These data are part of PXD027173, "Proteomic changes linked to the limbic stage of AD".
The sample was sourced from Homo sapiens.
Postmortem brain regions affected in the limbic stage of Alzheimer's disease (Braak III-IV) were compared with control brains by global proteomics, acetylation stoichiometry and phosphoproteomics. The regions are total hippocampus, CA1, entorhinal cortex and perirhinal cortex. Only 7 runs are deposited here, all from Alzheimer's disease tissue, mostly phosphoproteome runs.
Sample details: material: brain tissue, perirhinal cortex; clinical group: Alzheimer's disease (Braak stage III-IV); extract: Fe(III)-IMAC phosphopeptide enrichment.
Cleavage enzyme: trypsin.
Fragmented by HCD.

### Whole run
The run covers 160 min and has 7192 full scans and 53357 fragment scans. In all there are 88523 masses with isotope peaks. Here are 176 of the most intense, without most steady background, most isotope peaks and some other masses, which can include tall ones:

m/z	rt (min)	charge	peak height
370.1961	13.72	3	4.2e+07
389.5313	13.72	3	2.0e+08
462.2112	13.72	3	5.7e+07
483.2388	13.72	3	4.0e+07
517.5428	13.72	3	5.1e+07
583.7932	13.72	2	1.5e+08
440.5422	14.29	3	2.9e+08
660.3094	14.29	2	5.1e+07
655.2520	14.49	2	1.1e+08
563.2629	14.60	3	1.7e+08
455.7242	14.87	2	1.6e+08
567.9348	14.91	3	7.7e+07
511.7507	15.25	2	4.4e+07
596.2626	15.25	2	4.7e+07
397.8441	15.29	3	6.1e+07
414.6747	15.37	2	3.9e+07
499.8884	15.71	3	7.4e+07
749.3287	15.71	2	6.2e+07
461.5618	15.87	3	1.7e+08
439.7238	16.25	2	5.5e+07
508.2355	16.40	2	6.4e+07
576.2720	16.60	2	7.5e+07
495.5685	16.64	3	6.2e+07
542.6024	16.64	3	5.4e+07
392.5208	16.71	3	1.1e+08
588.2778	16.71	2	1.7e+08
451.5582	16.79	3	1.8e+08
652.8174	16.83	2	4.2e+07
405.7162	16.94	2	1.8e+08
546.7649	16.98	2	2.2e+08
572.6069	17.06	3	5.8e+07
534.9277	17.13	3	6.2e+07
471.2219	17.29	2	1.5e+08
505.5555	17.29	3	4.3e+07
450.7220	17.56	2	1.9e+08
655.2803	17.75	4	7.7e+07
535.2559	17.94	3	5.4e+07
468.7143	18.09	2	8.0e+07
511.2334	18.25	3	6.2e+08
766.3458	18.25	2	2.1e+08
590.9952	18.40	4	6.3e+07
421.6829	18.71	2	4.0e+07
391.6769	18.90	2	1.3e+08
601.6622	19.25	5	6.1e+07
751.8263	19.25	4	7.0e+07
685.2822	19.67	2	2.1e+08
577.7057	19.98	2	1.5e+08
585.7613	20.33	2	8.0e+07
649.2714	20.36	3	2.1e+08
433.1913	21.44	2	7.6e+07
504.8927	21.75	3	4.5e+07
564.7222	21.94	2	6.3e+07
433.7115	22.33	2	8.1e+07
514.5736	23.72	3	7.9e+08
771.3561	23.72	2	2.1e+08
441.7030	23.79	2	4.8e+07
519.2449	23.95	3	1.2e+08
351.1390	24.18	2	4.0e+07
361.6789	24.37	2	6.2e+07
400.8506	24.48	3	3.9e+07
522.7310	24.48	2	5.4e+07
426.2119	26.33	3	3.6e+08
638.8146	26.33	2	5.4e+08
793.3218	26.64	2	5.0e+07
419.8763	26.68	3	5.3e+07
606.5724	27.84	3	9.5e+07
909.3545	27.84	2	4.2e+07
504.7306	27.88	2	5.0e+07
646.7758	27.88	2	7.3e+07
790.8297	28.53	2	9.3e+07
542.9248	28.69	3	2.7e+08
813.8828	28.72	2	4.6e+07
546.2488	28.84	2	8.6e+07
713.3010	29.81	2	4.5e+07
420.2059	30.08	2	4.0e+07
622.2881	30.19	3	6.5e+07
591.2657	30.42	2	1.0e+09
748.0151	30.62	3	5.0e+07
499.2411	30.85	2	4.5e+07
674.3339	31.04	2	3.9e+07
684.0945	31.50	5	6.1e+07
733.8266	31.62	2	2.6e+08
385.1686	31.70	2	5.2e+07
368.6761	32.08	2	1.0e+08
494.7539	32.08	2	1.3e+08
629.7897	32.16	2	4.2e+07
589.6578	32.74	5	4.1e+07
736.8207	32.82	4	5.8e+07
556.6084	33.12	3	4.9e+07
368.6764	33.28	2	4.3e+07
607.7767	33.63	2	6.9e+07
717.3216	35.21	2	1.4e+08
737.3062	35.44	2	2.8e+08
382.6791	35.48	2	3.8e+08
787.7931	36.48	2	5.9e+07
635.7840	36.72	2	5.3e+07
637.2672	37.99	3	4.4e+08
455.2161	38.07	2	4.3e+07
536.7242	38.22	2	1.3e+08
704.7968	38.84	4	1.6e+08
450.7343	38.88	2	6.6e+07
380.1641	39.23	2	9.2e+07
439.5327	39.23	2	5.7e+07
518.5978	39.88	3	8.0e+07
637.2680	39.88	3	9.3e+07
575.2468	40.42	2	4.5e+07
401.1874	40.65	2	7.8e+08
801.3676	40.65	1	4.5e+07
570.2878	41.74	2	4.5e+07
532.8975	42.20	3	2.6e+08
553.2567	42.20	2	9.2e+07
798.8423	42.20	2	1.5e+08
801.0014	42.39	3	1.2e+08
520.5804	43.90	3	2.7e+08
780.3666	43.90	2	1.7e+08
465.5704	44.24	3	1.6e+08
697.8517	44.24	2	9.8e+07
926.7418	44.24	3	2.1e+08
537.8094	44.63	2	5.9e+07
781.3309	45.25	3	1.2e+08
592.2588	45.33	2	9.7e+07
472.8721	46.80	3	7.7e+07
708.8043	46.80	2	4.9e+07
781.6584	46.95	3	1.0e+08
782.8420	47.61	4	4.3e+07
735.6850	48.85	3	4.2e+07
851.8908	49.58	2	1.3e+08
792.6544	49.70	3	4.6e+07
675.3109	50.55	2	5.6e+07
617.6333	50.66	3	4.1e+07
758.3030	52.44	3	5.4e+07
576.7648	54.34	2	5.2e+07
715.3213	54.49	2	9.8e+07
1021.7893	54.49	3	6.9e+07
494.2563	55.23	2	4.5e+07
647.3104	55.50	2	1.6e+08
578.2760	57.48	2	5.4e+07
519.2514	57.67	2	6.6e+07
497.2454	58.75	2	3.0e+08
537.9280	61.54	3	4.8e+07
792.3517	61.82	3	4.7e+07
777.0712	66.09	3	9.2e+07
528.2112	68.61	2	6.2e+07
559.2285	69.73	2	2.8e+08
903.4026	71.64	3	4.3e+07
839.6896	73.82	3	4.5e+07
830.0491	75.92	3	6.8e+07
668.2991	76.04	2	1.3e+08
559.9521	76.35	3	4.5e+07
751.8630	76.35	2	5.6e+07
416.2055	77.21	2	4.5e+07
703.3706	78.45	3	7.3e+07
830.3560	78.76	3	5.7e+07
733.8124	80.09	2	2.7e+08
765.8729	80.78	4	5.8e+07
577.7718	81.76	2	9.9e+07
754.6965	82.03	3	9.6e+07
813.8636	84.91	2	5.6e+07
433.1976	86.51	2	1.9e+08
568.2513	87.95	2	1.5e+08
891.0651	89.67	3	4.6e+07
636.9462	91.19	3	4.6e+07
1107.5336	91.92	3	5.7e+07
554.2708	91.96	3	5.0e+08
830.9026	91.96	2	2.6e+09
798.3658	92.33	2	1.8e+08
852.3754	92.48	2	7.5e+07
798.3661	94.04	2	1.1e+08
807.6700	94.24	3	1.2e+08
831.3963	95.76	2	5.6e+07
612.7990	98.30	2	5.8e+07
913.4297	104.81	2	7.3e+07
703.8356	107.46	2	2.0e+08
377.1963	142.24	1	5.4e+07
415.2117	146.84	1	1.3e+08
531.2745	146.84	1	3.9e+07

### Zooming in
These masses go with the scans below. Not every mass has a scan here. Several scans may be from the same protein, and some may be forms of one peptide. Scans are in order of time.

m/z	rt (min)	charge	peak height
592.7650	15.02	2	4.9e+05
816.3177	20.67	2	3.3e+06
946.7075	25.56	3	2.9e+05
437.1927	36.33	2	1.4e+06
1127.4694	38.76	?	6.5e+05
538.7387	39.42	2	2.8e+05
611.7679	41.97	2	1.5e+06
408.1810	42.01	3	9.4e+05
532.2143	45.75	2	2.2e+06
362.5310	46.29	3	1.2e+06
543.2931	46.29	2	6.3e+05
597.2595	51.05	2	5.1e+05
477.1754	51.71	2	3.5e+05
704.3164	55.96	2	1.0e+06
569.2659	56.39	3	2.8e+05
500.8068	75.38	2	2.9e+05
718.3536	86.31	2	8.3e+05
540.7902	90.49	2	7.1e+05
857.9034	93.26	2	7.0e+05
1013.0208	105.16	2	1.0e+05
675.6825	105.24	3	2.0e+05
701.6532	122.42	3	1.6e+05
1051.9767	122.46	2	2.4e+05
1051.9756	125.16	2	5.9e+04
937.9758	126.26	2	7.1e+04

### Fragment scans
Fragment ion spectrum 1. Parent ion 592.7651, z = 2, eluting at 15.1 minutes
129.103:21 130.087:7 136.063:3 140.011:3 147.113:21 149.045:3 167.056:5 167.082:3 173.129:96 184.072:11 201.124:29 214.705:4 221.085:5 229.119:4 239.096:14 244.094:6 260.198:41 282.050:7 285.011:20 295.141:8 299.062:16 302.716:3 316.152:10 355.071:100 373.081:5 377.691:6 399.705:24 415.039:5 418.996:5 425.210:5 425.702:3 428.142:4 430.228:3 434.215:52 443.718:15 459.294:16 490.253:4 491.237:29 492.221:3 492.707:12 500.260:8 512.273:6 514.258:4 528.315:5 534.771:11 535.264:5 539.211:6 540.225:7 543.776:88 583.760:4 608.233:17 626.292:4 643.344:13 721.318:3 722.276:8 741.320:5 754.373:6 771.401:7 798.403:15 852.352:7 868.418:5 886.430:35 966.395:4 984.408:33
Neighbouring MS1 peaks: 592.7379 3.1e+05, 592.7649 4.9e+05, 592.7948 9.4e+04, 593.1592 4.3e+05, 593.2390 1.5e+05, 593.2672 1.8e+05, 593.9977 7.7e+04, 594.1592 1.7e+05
Interpreted peaks: 147.113 -> y1; 459.294 -> y4; 626.292 -> y5; 741.320 -> y6; 984.408 -> y8; 492.707 -> y8 2+; 201.124 -> b2; 316.152 -> b3; 129.103 -> y1-H2O; 130.087 -> y1-NH3; 528.315 -> y5-H3PO4; 643.344 -> y6-H3PO4; 771.401 -> y7-H3PO4; 852.352 -> y7-NH3; 886.430 -> y8-H3PO4; 966.395 -> y8-H2O; 443.718 -> y8-H3PO4 2+; 500.260 -> y9-H3PO4 2+; 173.129 -> a2; 543.776 -> precursor-H3PO4 2+; 583.760 -> precursor-H2O 2+; 229.119 -> internal LD; 244.094 -> internal DQ
Rank 1: SLDQDS[Phospho]PSKK, high, 99%
Protein: Bridge-like lipid transfer protein family member 1 (BLTP1, Q2LD37)

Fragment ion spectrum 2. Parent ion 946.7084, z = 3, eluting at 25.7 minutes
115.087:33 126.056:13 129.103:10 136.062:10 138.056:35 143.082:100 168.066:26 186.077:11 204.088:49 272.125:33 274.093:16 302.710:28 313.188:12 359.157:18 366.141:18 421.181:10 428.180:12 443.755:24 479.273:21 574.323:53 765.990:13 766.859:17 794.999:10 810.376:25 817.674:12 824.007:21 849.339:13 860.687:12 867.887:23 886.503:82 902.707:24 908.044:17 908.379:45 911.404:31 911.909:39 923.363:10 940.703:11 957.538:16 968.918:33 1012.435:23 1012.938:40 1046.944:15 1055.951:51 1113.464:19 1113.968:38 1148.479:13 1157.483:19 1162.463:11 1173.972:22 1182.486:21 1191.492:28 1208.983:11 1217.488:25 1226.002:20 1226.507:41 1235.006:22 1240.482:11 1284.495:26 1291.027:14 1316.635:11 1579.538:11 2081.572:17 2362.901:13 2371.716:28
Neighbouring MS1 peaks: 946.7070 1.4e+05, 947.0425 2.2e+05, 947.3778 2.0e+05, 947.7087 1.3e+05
Interpreted peaks: 574.323 -> y6; 886.503 -> y9; 443.755 -> y9 2+; 957.538 -> y10; 479.273 -> y10 2+; 1316.635 -> y13; 766.859 -> y15 2+; 810.376 -> y16 2+; 867.887 -> y17 2+; 911.404 -> y18 2+; 968.918 -> y19 2+; 1012.435 -> y20 2+; 1055.951 -> y21 2+; 1113.464 -> y22 2+; 1240.482 -> y24 2+; 143.082 -> b2; 272.125 -> b3; 359.157 -> b4; 129.103 -> y1-H2O; 1046.944 -> y21-H2O 2+; 1191.492 -> y24-H3PO4 2+; 1235.006 -> y25-H3PO4 2+; 428.180 -> b5-H3PO4; 115.087 -> a2; 940.703 -> precursor-H2O 3+; 313.188 -> internal PSK; 911.909 -> y18 2+ iso1; 1012.938 -> y20 2+ iso1; 1113.968 -> y22 2+ iso1
Rank 1: AAESS[Phospho]SDSSDSDSSEDDEAPSKPAGTTK, low, 50% / AAESSS[Phospho]DSSDSDSSEDDEAPSKPAGTTK, low, 40%
Protein: Nucleolar and coiled-body phosphoprotein 1 (NOLC1, Q14978)

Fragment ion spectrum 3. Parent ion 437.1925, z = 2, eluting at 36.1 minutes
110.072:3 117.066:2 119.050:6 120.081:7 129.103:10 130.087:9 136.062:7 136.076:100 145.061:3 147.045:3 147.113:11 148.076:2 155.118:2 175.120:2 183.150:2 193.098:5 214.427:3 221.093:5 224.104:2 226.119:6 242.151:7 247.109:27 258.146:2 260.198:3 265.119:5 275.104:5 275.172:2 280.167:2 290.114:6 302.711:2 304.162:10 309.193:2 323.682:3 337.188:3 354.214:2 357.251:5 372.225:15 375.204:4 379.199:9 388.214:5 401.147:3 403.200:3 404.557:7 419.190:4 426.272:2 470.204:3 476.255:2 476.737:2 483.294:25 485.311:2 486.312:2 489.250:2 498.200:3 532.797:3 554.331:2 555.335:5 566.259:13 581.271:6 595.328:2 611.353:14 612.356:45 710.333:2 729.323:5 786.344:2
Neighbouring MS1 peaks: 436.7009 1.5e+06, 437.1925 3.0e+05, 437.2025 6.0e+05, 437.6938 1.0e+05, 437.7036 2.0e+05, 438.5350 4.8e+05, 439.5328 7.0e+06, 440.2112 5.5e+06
Interpreted peaks: 175.120 -> y1; 304.162 -> y2; 419.190 -> y3; 566.259 -> y4; 729.323 -> y5; 786.344 -> y6; 145.061 -> b2; 290.114 -> b3-H2O; 117.066 -> a2; 120.081 -> imm. F; 136.076 -> imm. Y
Rank 1: SGYFDER, high, 99%
Protein: Creatine kinase U-type, mitochondrial (CKMT1A, P12532)

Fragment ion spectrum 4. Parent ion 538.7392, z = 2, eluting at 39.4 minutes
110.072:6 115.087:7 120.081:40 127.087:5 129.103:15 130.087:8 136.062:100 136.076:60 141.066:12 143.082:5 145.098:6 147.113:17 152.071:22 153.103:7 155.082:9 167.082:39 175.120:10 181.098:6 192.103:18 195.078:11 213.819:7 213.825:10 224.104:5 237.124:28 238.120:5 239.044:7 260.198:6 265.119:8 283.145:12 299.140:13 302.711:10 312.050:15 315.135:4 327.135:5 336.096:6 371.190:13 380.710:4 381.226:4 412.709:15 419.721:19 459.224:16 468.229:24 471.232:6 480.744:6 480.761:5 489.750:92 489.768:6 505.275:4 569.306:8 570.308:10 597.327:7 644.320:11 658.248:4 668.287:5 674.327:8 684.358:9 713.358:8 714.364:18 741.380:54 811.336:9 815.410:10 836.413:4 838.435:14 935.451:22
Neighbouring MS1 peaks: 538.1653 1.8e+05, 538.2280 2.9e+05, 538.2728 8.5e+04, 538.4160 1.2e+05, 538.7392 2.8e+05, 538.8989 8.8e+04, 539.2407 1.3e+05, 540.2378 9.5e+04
Interpreted peaks: 147.113 -> y1; 260.198 -> y2; 597.327 -> y5; 684.358 -> y6; 741.380 -> y7; 371.190 -> y7 2+; 838.435 -> y8; 419.721 -> y8 2+; 239.044 -> b2; 336.096 -> b3; 129.103 -> y1-H2O; 130.087 -> y1-NH3; 141.066 -> b2-H3PO4; 238.120 -> b3-H3PO4; 489.750 -> precursor-H3PO4 2+; 136.076 -> imm. Y
Rank 1: AS[Phospho]PGSSSYLK, high, 99%
Protein: Bridge-like lipid transfer protein family member 1 (BLTP1, Q2LD37)

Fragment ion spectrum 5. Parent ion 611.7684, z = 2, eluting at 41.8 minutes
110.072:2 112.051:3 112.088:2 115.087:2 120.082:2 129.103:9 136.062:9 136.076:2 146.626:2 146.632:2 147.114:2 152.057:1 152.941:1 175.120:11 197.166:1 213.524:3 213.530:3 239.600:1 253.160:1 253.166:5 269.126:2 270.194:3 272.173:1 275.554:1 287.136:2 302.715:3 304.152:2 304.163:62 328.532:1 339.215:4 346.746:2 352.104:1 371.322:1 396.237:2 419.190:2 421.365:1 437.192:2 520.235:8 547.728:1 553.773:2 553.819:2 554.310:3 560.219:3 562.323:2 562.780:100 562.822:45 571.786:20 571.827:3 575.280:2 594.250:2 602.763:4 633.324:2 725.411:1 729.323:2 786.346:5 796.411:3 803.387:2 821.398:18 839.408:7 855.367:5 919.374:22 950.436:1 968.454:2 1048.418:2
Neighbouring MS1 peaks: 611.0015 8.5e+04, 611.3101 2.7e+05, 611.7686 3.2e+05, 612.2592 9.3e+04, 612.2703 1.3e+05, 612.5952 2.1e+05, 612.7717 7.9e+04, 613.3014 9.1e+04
Compared with scan 3, this peptide measures about 349.15 Da heavier. Recurring here: that scan's y1, y2, y3, y5 and y6.
Interpreted peaks: 175.120 -> y1; 304.163 -> y2; 419.190 -> y3; 729.323 -> y5; 786.346 -> y6; 270.194 -> b2; 437.192 -> b3; 919.374 -> b7; 1048.418 -> b8; 287.136 -> y2-NH3; 855.367 -> y7-H3PO4; 253.166 -> b2-NH3; 339.215 -> b3-H3PO4; 396.237 -> b4-H3PO4; 821.398 -> b7-H3PO4; 950.436 -> b8-H3PO4; 562.780 -> precursor-H3PO4 2+; 602.763 -> precursor-H2O 2+; 112.088 -> imm. R-NH3; 120.082 -> imm. F; 136.076 -> imm. Y
Rank 1: IRS[Phospho]GYFDER, high, 99%
Protein: Creatine kinase U-type, mitochondrial (CKMT1A, P12532)

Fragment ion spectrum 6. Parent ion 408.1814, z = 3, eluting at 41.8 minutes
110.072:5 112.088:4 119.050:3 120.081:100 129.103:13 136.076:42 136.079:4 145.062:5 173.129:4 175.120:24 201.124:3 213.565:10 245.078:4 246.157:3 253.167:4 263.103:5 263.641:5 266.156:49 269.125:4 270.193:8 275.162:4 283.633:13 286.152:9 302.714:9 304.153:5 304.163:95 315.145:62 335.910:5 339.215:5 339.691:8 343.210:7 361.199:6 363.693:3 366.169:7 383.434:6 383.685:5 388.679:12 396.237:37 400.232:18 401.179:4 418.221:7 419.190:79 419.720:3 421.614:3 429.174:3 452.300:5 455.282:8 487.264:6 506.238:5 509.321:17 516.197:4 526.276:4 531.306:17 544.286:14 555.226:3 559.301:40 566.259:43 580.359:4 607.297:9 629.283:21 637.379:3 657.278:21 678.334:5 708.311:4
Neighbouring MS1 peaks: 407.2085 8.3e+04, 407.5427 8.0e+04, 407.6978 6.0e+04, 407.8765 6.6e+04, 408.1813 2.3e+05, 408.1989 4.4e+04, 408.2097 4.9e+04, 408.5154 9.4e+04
The same neutral mass as scan 5, in a different charge state and at about the same time. Recurring here: that scan's b2, y1, y2 and y3.
Interpreted peaks: 175.120 -> y1; 304.163 -> y2; 419.190 -> y3; 566.259 -> y4; 283.633 -> y4 2+; 555.226 -> y8 2+; 270.193 -> b2; 657.278 -> b5; 286.152 -> y2-H2O; 401.179 -> y3-H2O; 506.238 -> y8-H3PO4 2+; 253.167 -> b2-NH3; 339.215 -> b3-H3PO4; 396.237 -> b4-H3PO4; 559.301 -> b5-H3PO4; 516.197 -> b8-NH3 2+; 629.283 -> a5; 245.078 -> internal DE; 263.103 -> internal FD; 112.088 -> imm. R-NH3; 120.081 -> imm. F; 136.076 -> imm. Y
Rank 1: IRS[Phospho]GYFDER, high, 99%
Protein: Creatine kinase U-type, mitochondrial (CKMT1A, P12532)

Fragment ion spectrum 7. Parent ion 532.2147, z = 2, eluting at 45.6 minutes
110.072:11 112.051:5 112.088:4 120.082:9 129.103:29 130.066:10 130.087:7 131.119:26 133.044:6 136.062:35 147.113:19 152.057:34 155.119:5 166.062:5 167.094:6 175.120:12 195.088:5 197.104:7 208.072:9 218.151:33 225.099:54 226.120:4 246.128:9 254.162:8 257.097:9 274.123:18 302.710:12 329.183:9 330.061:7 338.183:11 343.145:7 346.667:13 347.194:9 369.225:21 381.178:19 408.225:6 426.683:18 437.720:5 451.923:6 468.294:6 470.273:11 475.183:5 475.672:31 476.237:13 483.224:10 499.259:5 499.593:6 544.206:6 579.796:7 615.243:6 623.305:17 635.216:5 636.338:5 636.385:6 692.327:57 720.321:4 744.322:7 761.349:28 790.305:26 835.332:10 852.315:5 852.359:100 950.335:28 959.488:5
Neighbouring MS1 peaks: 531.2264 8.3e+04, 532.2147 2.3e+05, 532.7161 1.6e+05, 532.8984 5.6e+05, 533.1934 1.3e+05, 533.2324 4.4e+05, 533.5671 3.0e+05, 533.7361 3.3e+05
Interpreted peaks: 147.113 -> y1; 218.151 -> y2; 347.194 -> y3; 476.237 -> y4; 623.305 -> y5; 790.305 -> y6; 950.335 -> y7; 475.672 -> y7 2+; 274.123 -> b2; 129.103 -> y1-H2O; 130.087 -> y1-NH3; 329.183 -> y3-H2O; 692.327 -> y6-H3PO4; 346.667 -> y6-H3PO4 2+; 852.359 -> y7-H3PO4; 426.683 -> y7-H3PO4 2+; 343.145 -> b3-H3PO4; 246.128 -> a2; 483.224 -> precursor-H3PO4 2+; 120.082 -> imm. F; 133.044 -> imm. C(cam)
Rank 1: IC[Carbamidomethyl]S[Phospho]FEEAK, high, 99%
Protein: Serine/threonine-protein phosphatase 2B catalytic subunit beta isoform (PPP3CB, P16298)

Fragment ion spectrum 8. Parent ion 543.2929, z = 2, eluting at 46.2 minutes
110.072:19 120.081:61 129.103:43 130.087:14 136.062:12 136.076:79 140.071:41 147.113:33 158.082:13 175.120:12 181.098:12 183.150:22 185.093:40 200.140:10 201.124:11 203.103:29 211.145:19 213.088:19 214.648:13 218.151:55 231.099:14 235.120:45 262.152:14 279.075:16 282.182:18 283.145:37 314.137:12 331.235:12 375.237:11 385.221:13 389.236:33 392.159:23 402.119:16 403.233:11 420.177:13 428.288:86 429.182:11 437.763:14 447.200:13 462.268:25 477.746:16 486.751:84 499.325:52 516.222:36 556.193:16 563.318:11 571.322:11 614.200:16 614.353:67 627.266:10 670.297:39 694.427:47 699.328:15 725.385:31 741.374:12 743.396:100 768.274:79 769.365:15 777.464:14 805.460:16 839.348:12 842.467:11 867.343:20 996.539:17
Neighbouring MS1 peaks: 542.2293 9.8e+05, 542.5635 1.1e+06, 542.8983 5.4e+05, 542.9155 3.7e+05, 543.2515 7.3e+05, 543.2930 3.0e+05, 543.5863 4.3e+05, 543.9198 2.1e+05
Interpreted peaks: 147.113 -> y1; 385.221 -> y3; 694.427 -> y6; 486.751 -> y8 2+; 211.145 -> b2; 392.159 -> b3; 129.103 -> y1-H2O; 130.087 -> y1-NH3; 777.464 -> y7-H3PO4; 389.236 -> y7-H3PO4 2+; 437.763 -> y8-H3PO4 2+; 477.746 -> y8-H2O 2+; 183.150 -> a2; 110.072 -> imm. H
Rank 1: IPT[Phospho]PVIHTK, high, 99%
Protein: Creatine kinase U-type, mitochondrial (CKMT1A, P12532)

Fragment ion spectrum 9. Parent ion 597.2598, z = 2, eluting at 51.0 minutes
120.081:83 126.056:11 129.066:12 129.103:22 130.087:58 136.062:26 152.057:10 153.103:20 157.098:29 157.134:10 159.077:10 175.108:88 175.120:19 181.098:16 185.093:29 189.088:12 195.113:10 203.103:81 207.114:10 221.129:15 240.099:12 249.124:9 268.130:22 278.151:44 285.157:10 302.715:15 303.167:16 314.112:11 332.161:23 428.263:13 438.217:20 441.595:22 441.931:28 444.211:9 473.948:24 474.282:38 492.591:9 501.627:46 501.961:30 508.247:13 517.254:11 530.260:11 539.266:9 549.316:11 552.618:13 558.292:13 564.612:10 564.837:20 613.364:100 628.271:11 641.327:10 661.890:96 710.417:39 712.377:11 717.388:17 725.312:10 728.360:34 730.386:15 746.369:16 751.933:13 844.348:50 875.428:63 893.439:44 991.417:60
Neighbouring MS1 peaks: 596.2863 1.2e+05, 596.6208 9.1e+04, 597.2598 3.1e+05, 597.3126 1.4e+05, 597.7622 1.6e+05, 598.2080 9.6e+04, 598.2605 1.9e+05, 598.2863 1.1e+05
Interpreted peaks: 314.112 -> y2; 628.271 -> y5; 844.348 -> y7; 991.417 -> y8; 203.103 -> b2; 129.103 -> y1-H2O; 130.087 -> y1-NH3; 303.167 -> y3-H3PO4; 746.369 -> y7-H3PO4; 893.439 -> y8-H3PO4; 185.093 -> b2-H2O; 332.161 -> b3-H2O; 175.108 -> a2; 444.211 -> internal SENL; 120.081 -> imm. F
Rank 1: TTFSENLSS[Phospho]K, fairly high, 85% / TTFSENLS[Phospho]SK, very low, 10%
Protein: Bridge-like lipid transfer protein family member 1 (BLTP1, Q2LD37)

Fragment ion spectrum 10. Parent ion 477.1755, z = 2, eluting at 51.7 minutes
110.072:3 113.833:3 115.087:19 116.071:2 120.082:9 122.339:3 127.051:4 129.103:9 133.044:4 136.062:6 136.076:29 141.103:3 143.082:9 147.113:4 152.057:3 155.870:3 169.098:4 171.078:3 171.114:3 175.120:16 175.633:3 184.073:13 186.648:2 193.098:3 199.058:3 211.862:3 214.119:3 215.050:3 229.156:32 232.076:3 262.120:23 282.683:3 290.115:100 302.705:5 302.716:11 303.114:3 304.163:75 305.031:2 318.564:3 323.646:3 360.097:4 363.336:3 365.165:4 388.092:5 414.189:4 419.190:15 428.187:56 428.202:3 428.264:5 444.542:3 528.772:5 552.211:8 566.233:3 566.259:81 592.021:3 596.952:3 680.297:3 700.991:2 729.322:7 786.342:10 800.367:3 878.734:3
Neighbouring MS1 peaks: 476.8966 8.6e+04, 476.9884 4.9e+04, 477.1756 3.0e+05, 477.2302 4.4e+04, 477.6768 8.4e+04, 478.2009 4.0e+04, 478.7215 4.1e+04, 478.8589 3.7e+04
Relative to scan 3, the neutral mass is about 79.97 Da heavier. Recurring here: that scan's y1, y2, y3, y4, y5 and y6.
Interpreted peaks: 175.120 -> y1; 304.163 -> y2; 419.190 -> y3; 566.259 -> y4; 729.322 -> y5; 365.165 -> y5 2+; 786.342 -> y6; 388.092 -> b3; 127.051 -> b2-H3PO4; 290.115 -> b3-H3PO4; 552.211 -> b5-H3PO4; 360.097 -> a3; 428.187 -> precursor-H3PO4 2+; 120.082 -> imm. F; 136.076 -> imm. Y
Rank 1: S[Phospho]GYFDER, high, 99%
Protein: Creatine kinase U-type, mitochondrial (CKMT1A, P12532)

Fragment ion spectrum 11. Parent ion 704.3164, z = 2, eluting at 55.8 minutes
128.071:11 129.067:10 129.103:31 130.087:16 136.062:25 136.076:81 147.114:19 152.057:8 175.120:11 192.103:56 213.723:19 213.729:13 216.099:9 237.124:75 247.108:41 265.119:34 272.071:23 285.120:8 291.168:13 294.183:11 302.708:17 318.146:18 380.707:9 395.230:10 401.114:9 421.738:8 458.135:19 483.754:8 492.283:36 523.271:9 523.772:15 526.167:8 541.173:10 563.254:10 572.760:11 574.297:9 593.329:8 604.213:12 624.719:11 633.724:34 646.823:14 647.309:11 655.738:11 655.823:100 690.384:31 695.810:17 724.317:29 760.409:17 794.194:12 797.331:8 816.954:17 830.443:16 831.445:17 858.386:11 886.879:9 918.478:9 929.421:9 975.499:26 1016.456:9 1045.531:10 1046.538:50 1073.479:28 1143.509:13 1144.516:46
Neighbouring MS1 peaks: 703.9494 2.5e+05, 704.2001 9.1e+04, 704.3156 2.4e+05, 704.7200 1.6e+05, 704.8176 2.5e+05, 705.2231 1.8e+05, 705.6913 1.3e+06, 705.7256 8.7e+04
Interpreted peaks: 147.114 -> y1; 294.183 -> y2; 395.230 -> y3; 492.283 -> y4; 593.329 -> y5; 690.384 -> y6; 1143.509 -> y11; 265.119 -> b2; 129.103 -> y1-H2O; 130.087 -> y1-NH3; 830.443 -> y8-H3PO4; 1045.531 -> y11-H3PO4; 523.271 -> y11-H3PO4 2+; 563.254 -> y11-H2O 2+; 247.108 -> b2-H2O; 318.146 -> b3-H2O; 237.124 -> a2; 216.099 -> internal AGS; 136.076 -> imm. Y; 831.445 -> y8-H3PO4 iso1
Rank 1: YTAGSAS[Phospho]PTPTFK, fairly high, 90% / YTAGS[Phospho]ASPTPTFK, very low, 10%
Protein: Bridge-like lipid transfer protein family member 1 (BLTP1, Q2LD37)

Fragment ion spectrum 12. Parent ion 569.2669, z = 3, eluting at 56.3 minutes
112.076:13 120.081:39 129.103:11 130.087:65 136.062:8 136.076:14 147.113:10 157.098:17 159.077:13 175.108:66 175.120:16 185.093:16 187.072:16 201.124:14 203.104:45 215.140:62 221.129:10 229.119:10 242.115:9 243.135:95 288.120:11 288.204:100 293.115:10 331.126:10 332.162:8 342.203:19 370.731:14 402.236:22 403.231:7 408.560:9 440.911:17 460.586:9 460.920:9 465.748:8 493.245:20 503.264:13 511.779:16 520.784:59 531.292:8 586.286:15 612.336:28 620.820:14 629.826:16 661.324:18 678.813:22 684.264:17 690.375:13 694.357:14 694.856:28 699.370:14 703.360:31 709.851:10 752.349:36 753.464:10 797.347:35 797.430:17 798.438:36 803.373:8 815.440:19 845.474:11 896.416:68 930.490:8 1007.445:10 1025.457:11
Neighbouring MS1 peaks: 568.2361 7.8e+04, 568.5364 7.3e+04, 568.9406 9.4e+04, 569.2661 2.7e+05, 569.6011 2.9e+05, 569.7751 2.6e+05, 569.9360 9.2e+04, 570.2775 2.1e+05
Interpreted peaks: 175.120 -> y1; 288.204 -> y2; 403.231 -> y3; 531.292 -> y4; 678.813 -> y11 2+; 752.349 -> y12 2+; 203.104 -> b2; 815.440 -> y7-H3PO4; 629.826 -> y11-H3PO4 2+; 703.360 -> y12-H3PO4 2+; 185.093 -> b2-H2O; 332.162 -> b3-H2O; 175.108 -> a2; 331.126 -> internal SEN; 120.081 -> imm. F
Rank 1: TTFSENLS[Phospho]SKQDIR, low, 55% / TTFSENLSS[Phospho]KQDIR, low, 45%
Protein: Bridge-like lipid transfer protein family member 1 (BLTP1, Q2LD37)

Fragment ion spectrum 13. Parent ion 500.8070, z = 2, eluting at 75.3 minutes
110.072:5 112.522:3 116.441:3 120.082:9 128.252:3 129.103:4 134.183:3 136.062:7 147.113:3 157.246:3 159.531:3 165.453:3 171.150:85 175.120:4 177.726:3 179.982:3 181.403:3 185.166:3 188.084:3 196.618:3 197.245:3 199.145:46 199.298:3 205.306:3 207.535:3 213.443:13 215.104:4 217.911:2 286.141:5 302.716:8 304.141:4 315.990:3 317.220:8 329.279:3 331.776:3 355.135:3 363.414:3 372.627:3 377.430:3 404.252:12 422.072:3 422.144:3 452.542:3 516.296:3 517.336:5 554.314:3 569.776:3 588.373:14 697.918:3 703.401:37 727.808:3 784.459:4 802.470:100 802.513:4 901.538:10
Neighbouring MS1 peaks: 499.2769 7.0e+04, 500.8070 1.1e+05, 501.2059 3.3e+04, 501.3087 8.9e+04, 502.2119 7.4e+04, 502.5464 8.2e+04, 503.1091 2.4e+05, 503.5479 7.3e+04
Interpreted peaks: 147.113 -> y1; 317.220 -> y3; 404.252 -> y4; 517.336 -> y5; 588.373 -> y6; 703.401 -> y7; 802.470 -> y8; 901.538 -> y9; 199.145 -> b2; 129.103 -> y1-H2O; 784.459 -> y8-H2O; 171.150 -> a2; 215.104 -> internal VD; 286.141 -> internal VDA
Rank 1: VVVDALSGLK, high, 99%
Protein: Creatine kinase U-type, mitochondrial (CKMT1A, P12532)

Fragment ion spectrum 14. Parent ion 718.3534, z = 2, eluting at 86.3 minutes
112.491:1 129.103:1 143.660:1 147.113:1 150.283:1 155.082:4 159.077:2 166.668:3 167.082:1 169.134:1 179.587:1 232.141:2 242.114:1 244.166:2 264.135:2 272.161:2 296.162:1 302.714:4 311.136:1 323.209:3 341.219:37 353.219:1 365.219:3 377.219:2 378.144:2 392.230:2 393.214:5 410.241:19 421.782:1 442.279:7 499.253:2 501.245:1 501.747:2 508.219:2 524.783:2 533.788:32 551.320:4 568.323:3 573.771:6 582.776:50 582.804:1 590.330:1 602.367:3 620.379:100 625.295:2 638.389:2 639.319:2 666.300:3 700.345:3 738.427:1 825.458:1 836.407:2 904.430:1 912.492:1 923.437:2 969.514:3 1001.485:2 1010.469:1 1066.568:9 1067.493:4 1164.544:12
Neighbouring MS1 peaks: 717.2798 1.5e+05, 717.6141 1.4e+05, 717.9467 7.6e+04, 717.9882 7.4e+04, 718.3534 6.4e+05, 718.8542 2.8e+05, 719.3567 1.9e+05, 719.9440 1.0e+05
Interpreted peaks: 232.141 -> y2; 442.279 -> y4; 666.300 -> y6; 836.407 -> y8; 923.437 -> y9; 1010.469 -> y10; 1067.493 -> y11; 1164.544 -> y12; 582.776 -> y12 2+; 639.319 -> y13 2+; 159.077 -> b2; 272.161 -> b3; 568.323 -> y6-H3PO4; 738.427 -> y8-H3PO4; 825.458 -> y9-H3PO4; 912.492 -> y10-H3PO4; 969.514 -> y11-H3PO4; 1066.568 -> y12-H3PO4; 533.788 -> y12-H3PO4 2+; 573.771 -> y12-H2O 2+; 590.330 -> y13-H3PO4 2+; 244.166 -> a3; 242.114 -> internal PGS; 378.144 -> internal S[Phospho]PL; 499.253 -> internal PGSSGL
Rank 1: TGIPGSSGLGS[Phospho]PLGR, high, 99%
Protein: Bridge-like lipid transfer protein family member 1 (BLTP1, Q2LD37)

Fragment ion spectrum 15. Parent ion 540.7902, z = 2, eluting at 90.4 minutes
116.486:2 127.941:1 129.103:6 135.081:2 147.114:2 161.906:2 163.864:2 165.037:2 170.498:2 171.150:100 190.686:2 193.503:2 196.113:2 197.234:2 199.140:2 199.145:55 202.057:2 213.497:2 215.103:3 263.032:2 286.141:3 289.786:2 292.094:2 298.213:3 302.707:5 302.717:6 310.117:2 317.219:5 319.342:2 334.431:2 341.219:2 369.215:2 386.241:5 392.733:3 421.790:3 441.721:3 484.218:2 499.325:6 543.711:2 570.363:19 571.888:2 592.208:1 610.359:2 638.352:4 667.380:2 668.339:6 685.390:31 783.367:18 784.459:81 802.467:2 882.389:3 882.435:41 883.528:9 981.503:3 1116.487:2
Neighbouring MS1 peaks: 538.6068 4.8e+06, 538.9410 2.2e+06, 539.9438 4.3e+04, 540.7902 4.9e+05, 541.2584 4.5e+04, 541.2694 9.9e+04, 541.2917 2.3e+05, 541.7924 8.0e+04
Compared with scan 13, this peptide measures about 79.97 Da heavier. The peaks in common include scan 13's b2, y1 and y3. Shifted by that mass: scan 13's y4 to 484.218, y6 to 668.339, y7 to 783.367, y8 to 882.435, y9 to 981.503.
Interpreted peaks: 147.114 -> y1; 317.219 -> y3; 484.218 -> y4; 668.339 -> y6; 783.367 -> y7; 882.435 -> y8; 441.721 -> y8 2+; 981.503 -> y9; 199.145 -> b2; 298.213 -> b3; 129.103 -> y1-H2O; 386.241 -> y4-H3PO4; 499.325 -> y5-H3PO4; 570.363 -> y6-H3PO4; 685.390 -> y7-H3PO4; 784.459 -> y8-H3PO4; 392.733 -> y8-H3PO4 2+; 883.528 -> y9-H3PO4; 171.150 -> a2; 215.103 -> internal VD; 286.141 -> internal VDA
Rank 1: VVVDALS[Phospho]GLK, high, 99%
Protein: Creatine kinase U-type, mitochondrial (CKMT1A, P12532)

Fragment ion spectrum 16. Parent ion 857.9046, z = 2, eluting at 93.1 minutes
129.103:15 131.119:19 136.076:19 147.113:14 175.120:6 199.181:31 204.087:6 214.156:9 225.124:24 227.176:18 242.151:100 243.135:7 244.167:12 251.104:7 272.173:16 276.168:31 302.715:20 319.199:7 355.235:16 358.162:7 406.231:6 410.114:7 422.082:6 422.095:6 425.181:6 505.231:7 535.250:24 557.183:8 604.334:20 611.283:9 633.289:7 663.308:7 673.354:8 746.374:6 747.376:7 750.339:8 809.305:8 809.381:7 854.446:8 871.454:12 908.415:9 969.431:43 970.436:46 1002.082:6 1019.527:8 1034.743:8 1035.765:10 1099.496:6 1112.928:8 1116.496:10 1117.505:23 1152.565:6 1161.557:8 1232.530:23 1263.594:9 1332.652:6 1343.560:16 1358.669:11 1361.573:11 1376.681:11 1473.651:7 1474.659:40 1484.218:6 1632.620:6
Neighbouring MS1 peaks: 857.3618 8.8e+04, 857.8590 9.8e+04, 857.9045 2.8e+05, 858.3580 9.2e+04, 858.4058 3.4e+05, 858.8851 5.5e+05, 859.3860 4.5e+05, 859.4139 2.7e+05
Interpreted peaks: 147.113 -> y1; 319.199 -> y3; 406.231 -> y4; 604.334 -> y6; 969.431 -> y9; 1116.496 -> y10; 1473.651 -> y13; 242.151 -> b2; 355.235 -> b3; 746.374 -> b6; 129.103 -> y1-H2O; 673.354 -> y7-H3PO4; 871.454 -> y9-H3PO4; 225.124 -> b2-NH3; 214.156 -> a2; 358.162 -> internal LED; 505.231 -> internal LEDF; 970.436 -> y9 iso1
Rank 1: IQLEDFPTS[Phospho]PTSTAK, fairly high, 95%
Protein: Bridge-like lipid transfer protein family member 1 (BLTP1, Q2LD37)

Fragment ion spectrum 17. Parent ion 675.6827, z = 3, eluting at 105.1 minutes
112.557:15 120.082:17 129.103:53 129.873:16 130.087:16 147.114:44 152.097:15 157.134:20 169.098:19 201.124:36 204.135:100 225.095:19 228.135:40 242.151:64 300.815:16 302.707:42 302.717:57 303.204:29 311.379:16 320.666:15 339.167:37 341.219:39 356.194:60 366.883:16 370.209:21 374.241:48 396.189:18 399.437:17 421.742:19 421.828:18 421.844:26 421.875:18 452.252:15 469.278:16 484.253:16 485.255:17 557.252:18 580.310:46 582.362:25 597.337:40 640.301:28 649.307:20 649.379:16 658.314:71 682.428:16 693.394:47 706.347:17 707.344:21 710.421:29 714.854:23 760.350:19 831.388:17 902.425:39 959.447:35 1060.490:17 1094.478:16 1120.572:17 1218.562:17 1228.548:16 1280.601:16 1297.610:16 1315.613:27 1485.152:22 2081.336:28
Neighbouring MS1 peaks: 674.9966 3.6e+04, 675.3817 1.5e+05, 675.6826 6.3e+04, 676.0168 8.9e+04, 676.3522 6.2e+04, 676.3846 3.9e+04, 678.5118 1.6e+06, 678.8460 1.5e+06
Interpreted peaks: 1315.613 -> y10; 658.314 -> y10 2+; 714.854 -> y11 2+; 242.151 -> b2; 341.219 -> b3; 469.278 -> b4; 597.337 -> b5; 710.421 -> b6; 1297.610 -> y10-H2O; 649.307 -> y10-H2O 2+; 706.347 -> y11-NH3 2+; 452.252 -> b4-NH3; 580.310 -> b5-NH3; 693.394 -> b6-NH3; 682.428 -> a6; 356.194 -> internal VQQ; 370.209 -> internal QQL; 120.082 -> imm. F
Rank 1: QLVQQLEARMEFAWIY, fairly high, 90%
Protein: Protein PAT1 homolog 2 (PATL2, C9JE40)

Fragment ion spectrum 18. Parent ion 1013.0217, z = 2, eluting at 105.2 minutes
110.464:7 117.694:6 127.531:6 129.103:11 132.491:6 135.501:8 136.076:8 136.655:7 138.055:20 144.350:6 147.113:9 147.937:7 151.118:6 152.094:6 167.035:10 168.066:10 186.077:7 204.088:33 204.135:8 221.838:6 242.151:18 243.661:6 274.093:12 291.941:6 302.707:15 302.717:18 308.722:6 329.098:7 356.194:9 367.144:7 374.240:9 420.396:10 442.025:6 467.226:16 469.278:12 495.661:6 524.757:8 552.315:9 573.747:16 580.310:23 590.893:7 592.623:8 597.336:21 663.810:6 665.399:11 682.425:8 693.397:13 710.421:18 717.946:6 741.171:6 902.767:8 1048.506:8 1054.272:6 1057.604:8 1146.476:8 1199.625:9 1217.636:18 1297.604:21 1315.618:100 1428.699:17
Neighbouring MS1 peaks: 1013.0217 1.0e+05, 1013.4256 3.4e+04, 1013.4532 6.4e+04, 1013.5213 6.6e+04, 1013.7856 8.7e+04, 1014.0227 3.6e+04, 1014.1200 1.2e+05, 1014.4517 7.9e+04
Same neutral mass as scan 17, in a different charge state and at about the same time. Shared peaks include that scan's b2, b4, b5, b6 and y10.
Interpreted peaks: 1315.618 -> y10; 1428.699 -> y11; 242.151 -> b2; 469.278 -> b4; 597.336 -> b5; 710.421 -> b6; 1297.604 -> y10-H2O; 580.310 -> b5-NH3; 693.397 -> b6-NH3; 682.425 -> a6; 356.194 -> internal VQQ; 136.076 -> imm. Y
Rank 1: QLVQQLEARMEFAWIY, fairly high, 90%
Protein: Protein PAT1 homolog 2 (PATL2, C9JE40)

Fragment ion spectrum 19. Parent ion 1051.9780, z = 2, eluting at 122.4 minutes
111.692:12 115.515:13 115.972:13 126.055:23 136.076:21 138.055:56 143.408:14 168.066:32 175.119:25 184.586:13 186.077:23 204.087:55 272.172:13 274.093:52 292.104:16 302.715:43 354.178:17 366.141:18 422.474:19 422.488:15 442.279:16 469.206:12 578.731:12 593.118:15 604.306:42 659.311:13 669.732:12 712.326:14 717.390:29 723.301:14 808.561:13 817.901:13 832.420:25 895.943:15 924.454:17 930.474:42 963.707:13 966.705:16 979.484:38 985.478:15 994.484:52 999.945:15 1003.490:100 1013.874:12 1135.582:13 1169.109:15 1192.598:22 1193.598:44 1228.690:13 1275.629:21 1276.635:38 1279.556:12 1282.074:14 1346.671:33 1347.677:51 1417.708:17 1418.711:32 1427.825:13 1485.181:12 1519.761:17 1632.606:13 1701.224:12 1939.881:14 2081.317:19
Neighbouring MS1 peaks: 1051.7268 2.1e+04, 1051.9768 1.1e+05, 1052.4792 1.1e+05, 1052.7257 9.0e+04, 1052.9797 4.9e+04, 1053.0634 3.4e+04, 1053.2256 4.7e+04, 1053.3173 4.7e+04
Interpreted peaks: 175.119 -> y1; 604.306 -> y5; 717.390 -> y6; 832.420 -> y7; 979.484 -> y8; 1135.582 -> y10; 1192.598 -> y11; 1275.629 -> y12-H3PO4; 1346.671 -> y13-H3PO4; 1417.708 -> y14-H3PO4; 354.178 -> b5-H2O; 469.206 -> b6-H2O; 712.326 -> b9-H2O; 1347.677 -> y13-H3PO4 iso1
Rank 1: GTGGVDTAAT[Phospho]GGVFDISNLDR, high, 99%
Protein: Creatine kinase U-type, mitochondrial (CKMT1A, P12532)

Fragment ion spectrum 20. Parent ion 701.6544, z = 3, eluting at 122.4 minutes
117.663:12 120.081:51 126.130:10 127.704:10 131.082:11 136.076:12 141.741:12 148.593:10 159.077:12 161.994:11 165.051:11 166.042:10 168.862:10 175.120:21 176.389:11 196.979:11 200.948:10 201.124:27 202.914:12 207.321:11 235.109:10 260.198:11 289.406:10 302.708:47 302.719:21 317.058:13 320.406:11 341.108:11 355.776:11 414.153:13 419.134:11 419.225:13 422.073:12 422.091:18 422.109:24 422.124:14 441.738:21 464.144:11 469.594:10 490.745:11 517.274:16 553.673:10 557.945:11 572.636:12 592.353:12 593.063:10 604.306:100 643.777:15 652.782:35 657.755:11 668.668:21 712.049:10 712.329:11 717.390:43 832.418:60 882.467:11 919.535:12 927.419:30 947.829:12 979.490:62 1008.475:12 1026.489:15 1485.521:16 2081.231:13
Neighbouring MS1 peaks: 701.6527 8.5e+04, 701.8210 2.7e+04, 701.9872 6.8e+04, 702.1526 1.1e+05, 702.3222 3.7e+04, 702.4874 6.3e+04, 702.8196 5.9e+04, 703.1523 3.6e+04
Interpreted peaks: 175.120 -> y1; 517.274 -> y4; 604.306 -> y5; 717.390 -> y6; 832.418 -> y7; 979.490 -> y8; 159.077 -> b2; 712.329 -> b9-H3PO4; 927.419 -> b12-H3PO4; 1026.489 -> b13-H3PO4; 131.082 -> a2; 120.081 -> imm. F
Rank 1: GTGGVDT[Phospho]AATGGVFDISNLDR, low, 45% / GTGGVDTAAT[Phospho]GGVFDISNLDR, low, 40%
Protein: Creatine kinase U-type, mitochondrial (CKMT1A, P12532)

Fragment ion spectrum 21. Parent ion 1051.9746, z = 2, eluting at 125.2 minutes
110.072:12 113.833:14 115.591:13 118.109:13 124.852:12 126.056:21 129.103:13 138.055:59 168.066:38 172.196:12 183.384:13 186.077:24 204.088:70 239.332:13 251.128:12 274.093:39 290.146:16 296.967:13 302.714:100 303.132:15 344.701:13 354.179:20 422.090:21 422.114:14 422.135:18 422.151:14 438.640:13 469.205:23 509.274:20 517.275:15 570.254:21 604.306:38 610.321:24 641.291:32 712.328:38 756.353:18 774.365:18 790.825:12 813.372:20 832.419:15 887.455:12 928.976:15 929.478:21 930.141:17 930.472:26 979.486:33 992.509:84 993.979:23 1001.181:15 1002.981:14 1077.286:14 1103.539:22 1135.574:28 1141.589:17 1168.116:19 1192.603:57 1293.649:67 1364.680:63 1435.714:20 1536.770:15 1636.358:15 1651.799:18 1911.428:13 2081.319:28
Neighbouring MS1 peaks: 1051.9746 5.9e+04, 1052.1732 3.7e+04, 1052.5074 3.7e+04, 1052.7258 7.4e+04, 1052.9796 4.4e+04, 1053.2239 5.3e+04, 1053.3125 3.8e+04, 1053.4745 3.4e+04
Same precursor as scan 19, but 3 min later. A modification may sit on another residue here, which would move the fragments between the two sites. The peaks in common include that scan's y5, y7, y8, y10 and y11.
Interpreted peaks: 290.146 -> y2; 517.275 -> y4; 604.306 -> y5; 832.419 -> y7; 979.486 -> y8; 1135.574 -> y10; 1192.603 -> y11; 1293.649 -> y12; 1364.680 -> y13; 1435.714 -> y14; 1536.770 -> y15; 1651.799 -> y16; 354.179 -> b5-H3PO4; 469.205 -> b6-H3PO4; 570.254 -> b7-H3PO4; 641.291 -> b8-H3PO4; 712.328 -> b9-H3PO4; 813.372 -> b10-H3PO4; 1002.981 -> precursor-H3PO4 2+
Rank 1: GT[Phospho]GGVDTAATGGVFDISNLDR, high, 99%
Protein: Creatine kinase U-type, mitochondrial (CKMT1A, P12532)

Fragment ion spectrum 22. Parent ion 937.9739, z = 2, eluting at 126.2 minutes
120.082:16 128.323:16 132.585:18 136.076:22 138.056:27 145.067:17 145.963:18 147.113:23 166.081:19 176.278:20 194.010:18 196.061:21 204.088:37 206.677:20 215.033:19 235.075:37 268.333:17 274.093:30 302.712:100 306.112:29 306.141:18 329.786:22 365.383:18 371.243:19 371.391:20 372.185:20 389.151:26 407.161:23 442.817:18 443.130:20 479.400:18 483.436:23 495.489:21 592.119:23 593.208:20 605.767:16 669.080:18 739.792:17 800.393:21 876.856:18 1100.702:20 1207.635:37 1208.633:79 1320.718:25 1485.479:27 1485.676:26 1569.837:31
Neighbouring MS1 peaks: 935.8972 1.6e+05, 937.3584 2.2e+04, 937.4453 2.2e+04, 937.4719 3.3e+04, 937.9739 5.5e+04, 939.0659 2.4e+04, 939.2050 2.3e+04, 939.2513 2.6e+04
Interpreted peaks: 147.113 -> y1; 1208.633 -> y9; 1569.837 -> y12; 235.075 -> b2; 306.112 -> b3; 120.082 -> imm. F
Rank 1: SM[Oxidation]AFLTC[Carbamidomethyl]C[Carbamidomethyl]LLKC[Carbamidomethyl]VKK, medium, 65% / M[Oxidation]SATFIGNSTAIQELFK via the M+1 peak, very low, 15%
Protein: Sushi domain-containing protein 3 (SUSD3, Q96L08), if the peptide is right

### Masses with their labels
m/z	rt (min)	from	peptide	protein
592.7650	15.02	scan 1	SLDQDS[Phospho]PSKK	BLTP1
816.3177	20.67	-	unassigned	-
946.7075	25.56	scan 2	AAESS[Phospho]SDSSDSDSSEDDEAPSKPAGTTK (site uncertain)	NOLC1
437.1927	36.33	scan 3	SGYFDER	CKMT1A
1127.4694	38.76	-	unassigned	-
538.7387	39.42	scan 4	AS[Phospho]PGSSSYLK	BLTP1
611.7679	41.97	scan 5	IRS[Phospho]GYFDER	CKMT1A
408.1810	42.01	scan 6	IRS[Phospho]GYFDER	CKMT1A
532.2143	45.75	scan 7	IC[Carbamidomethyl]S[Phospho]FEEAK	PPP3CB
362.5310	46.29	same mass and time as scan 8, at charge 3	IPT[Phospho]PVIHTK	CKMT1A
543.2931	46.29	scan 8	IPT[Phospho]PVIHTK	CKMT1A
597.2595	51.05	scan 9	TTFSENLSS[Phospho]K (site uncertain)	BLTP1
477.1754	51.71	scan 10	S[Phospho]GYFDER	CKMT1A
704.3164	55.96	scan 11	YTAGSAS[Phospho]PTPTFK (site uncertain)	BLTP1
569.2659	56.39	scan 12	TTFSENLS[Phospho]SKQDIR (site uncertain)	BLTP1
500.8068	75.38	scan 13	VVVDALSGLK	CKMT1A
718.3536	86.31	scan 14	TGIPGSSGLGS[Phospho]PLGR	BLTP1
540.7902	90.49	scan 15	VVVDALS[Phospho]GLK	CKMT1A
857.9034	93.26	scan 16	IQLEDFPTS[Phospho]PTSTAK	BLTP1
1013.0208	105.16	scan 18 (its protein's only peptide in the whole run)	QLVQQLEARMEFAWIY	PATL2 (rests on one peptide)
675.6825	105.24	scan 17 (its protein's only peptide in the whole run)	QLVQQLEARMEFAWIY	PATL2 (rests on one peptide)
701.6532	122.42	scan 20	GTGGVDT[Phospho]AATGGVFDISNLDR (site uncertain)	CKMT1A
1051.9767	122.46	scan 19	GTGGVDTAAT[Phospho]GGVFDISNLDR	CKMT1A
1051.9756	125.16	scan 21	GT[Phospho]GGVDTAATGGVFDISNLDR	CKMT1A
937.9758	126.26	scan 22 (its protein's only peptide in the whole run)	SM[Oxidation]AFLTC[Carbamidomethyl]C[Carbamidomethyl]LLKC[Carbamidomethyl]VKK (uncertain)	SUSD3, if the peptide is right (rests on one peptide)

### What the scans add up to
- Scans 1, 4, 9, 11, 12, 14 and 16: 7 peptides of Bridge-like lipid transfer protein family member 1 (BLTP1, Q2LD37). These scans cover residues 1674-1687, 2597-2609, 2846-2860, 3195-3204, 3830-3839 and 4114-4128 of its 5005 residues.
- Scans 3, 5, 6, 8, 10, 13, 15, 19, 20 and 21: 5 peptides of Creatine kinase U-type, mitochondrial (CKMT1A, P12532). These scans cover residues 149-157, 190-199, 354-374 and 408-416 of its 417 residues.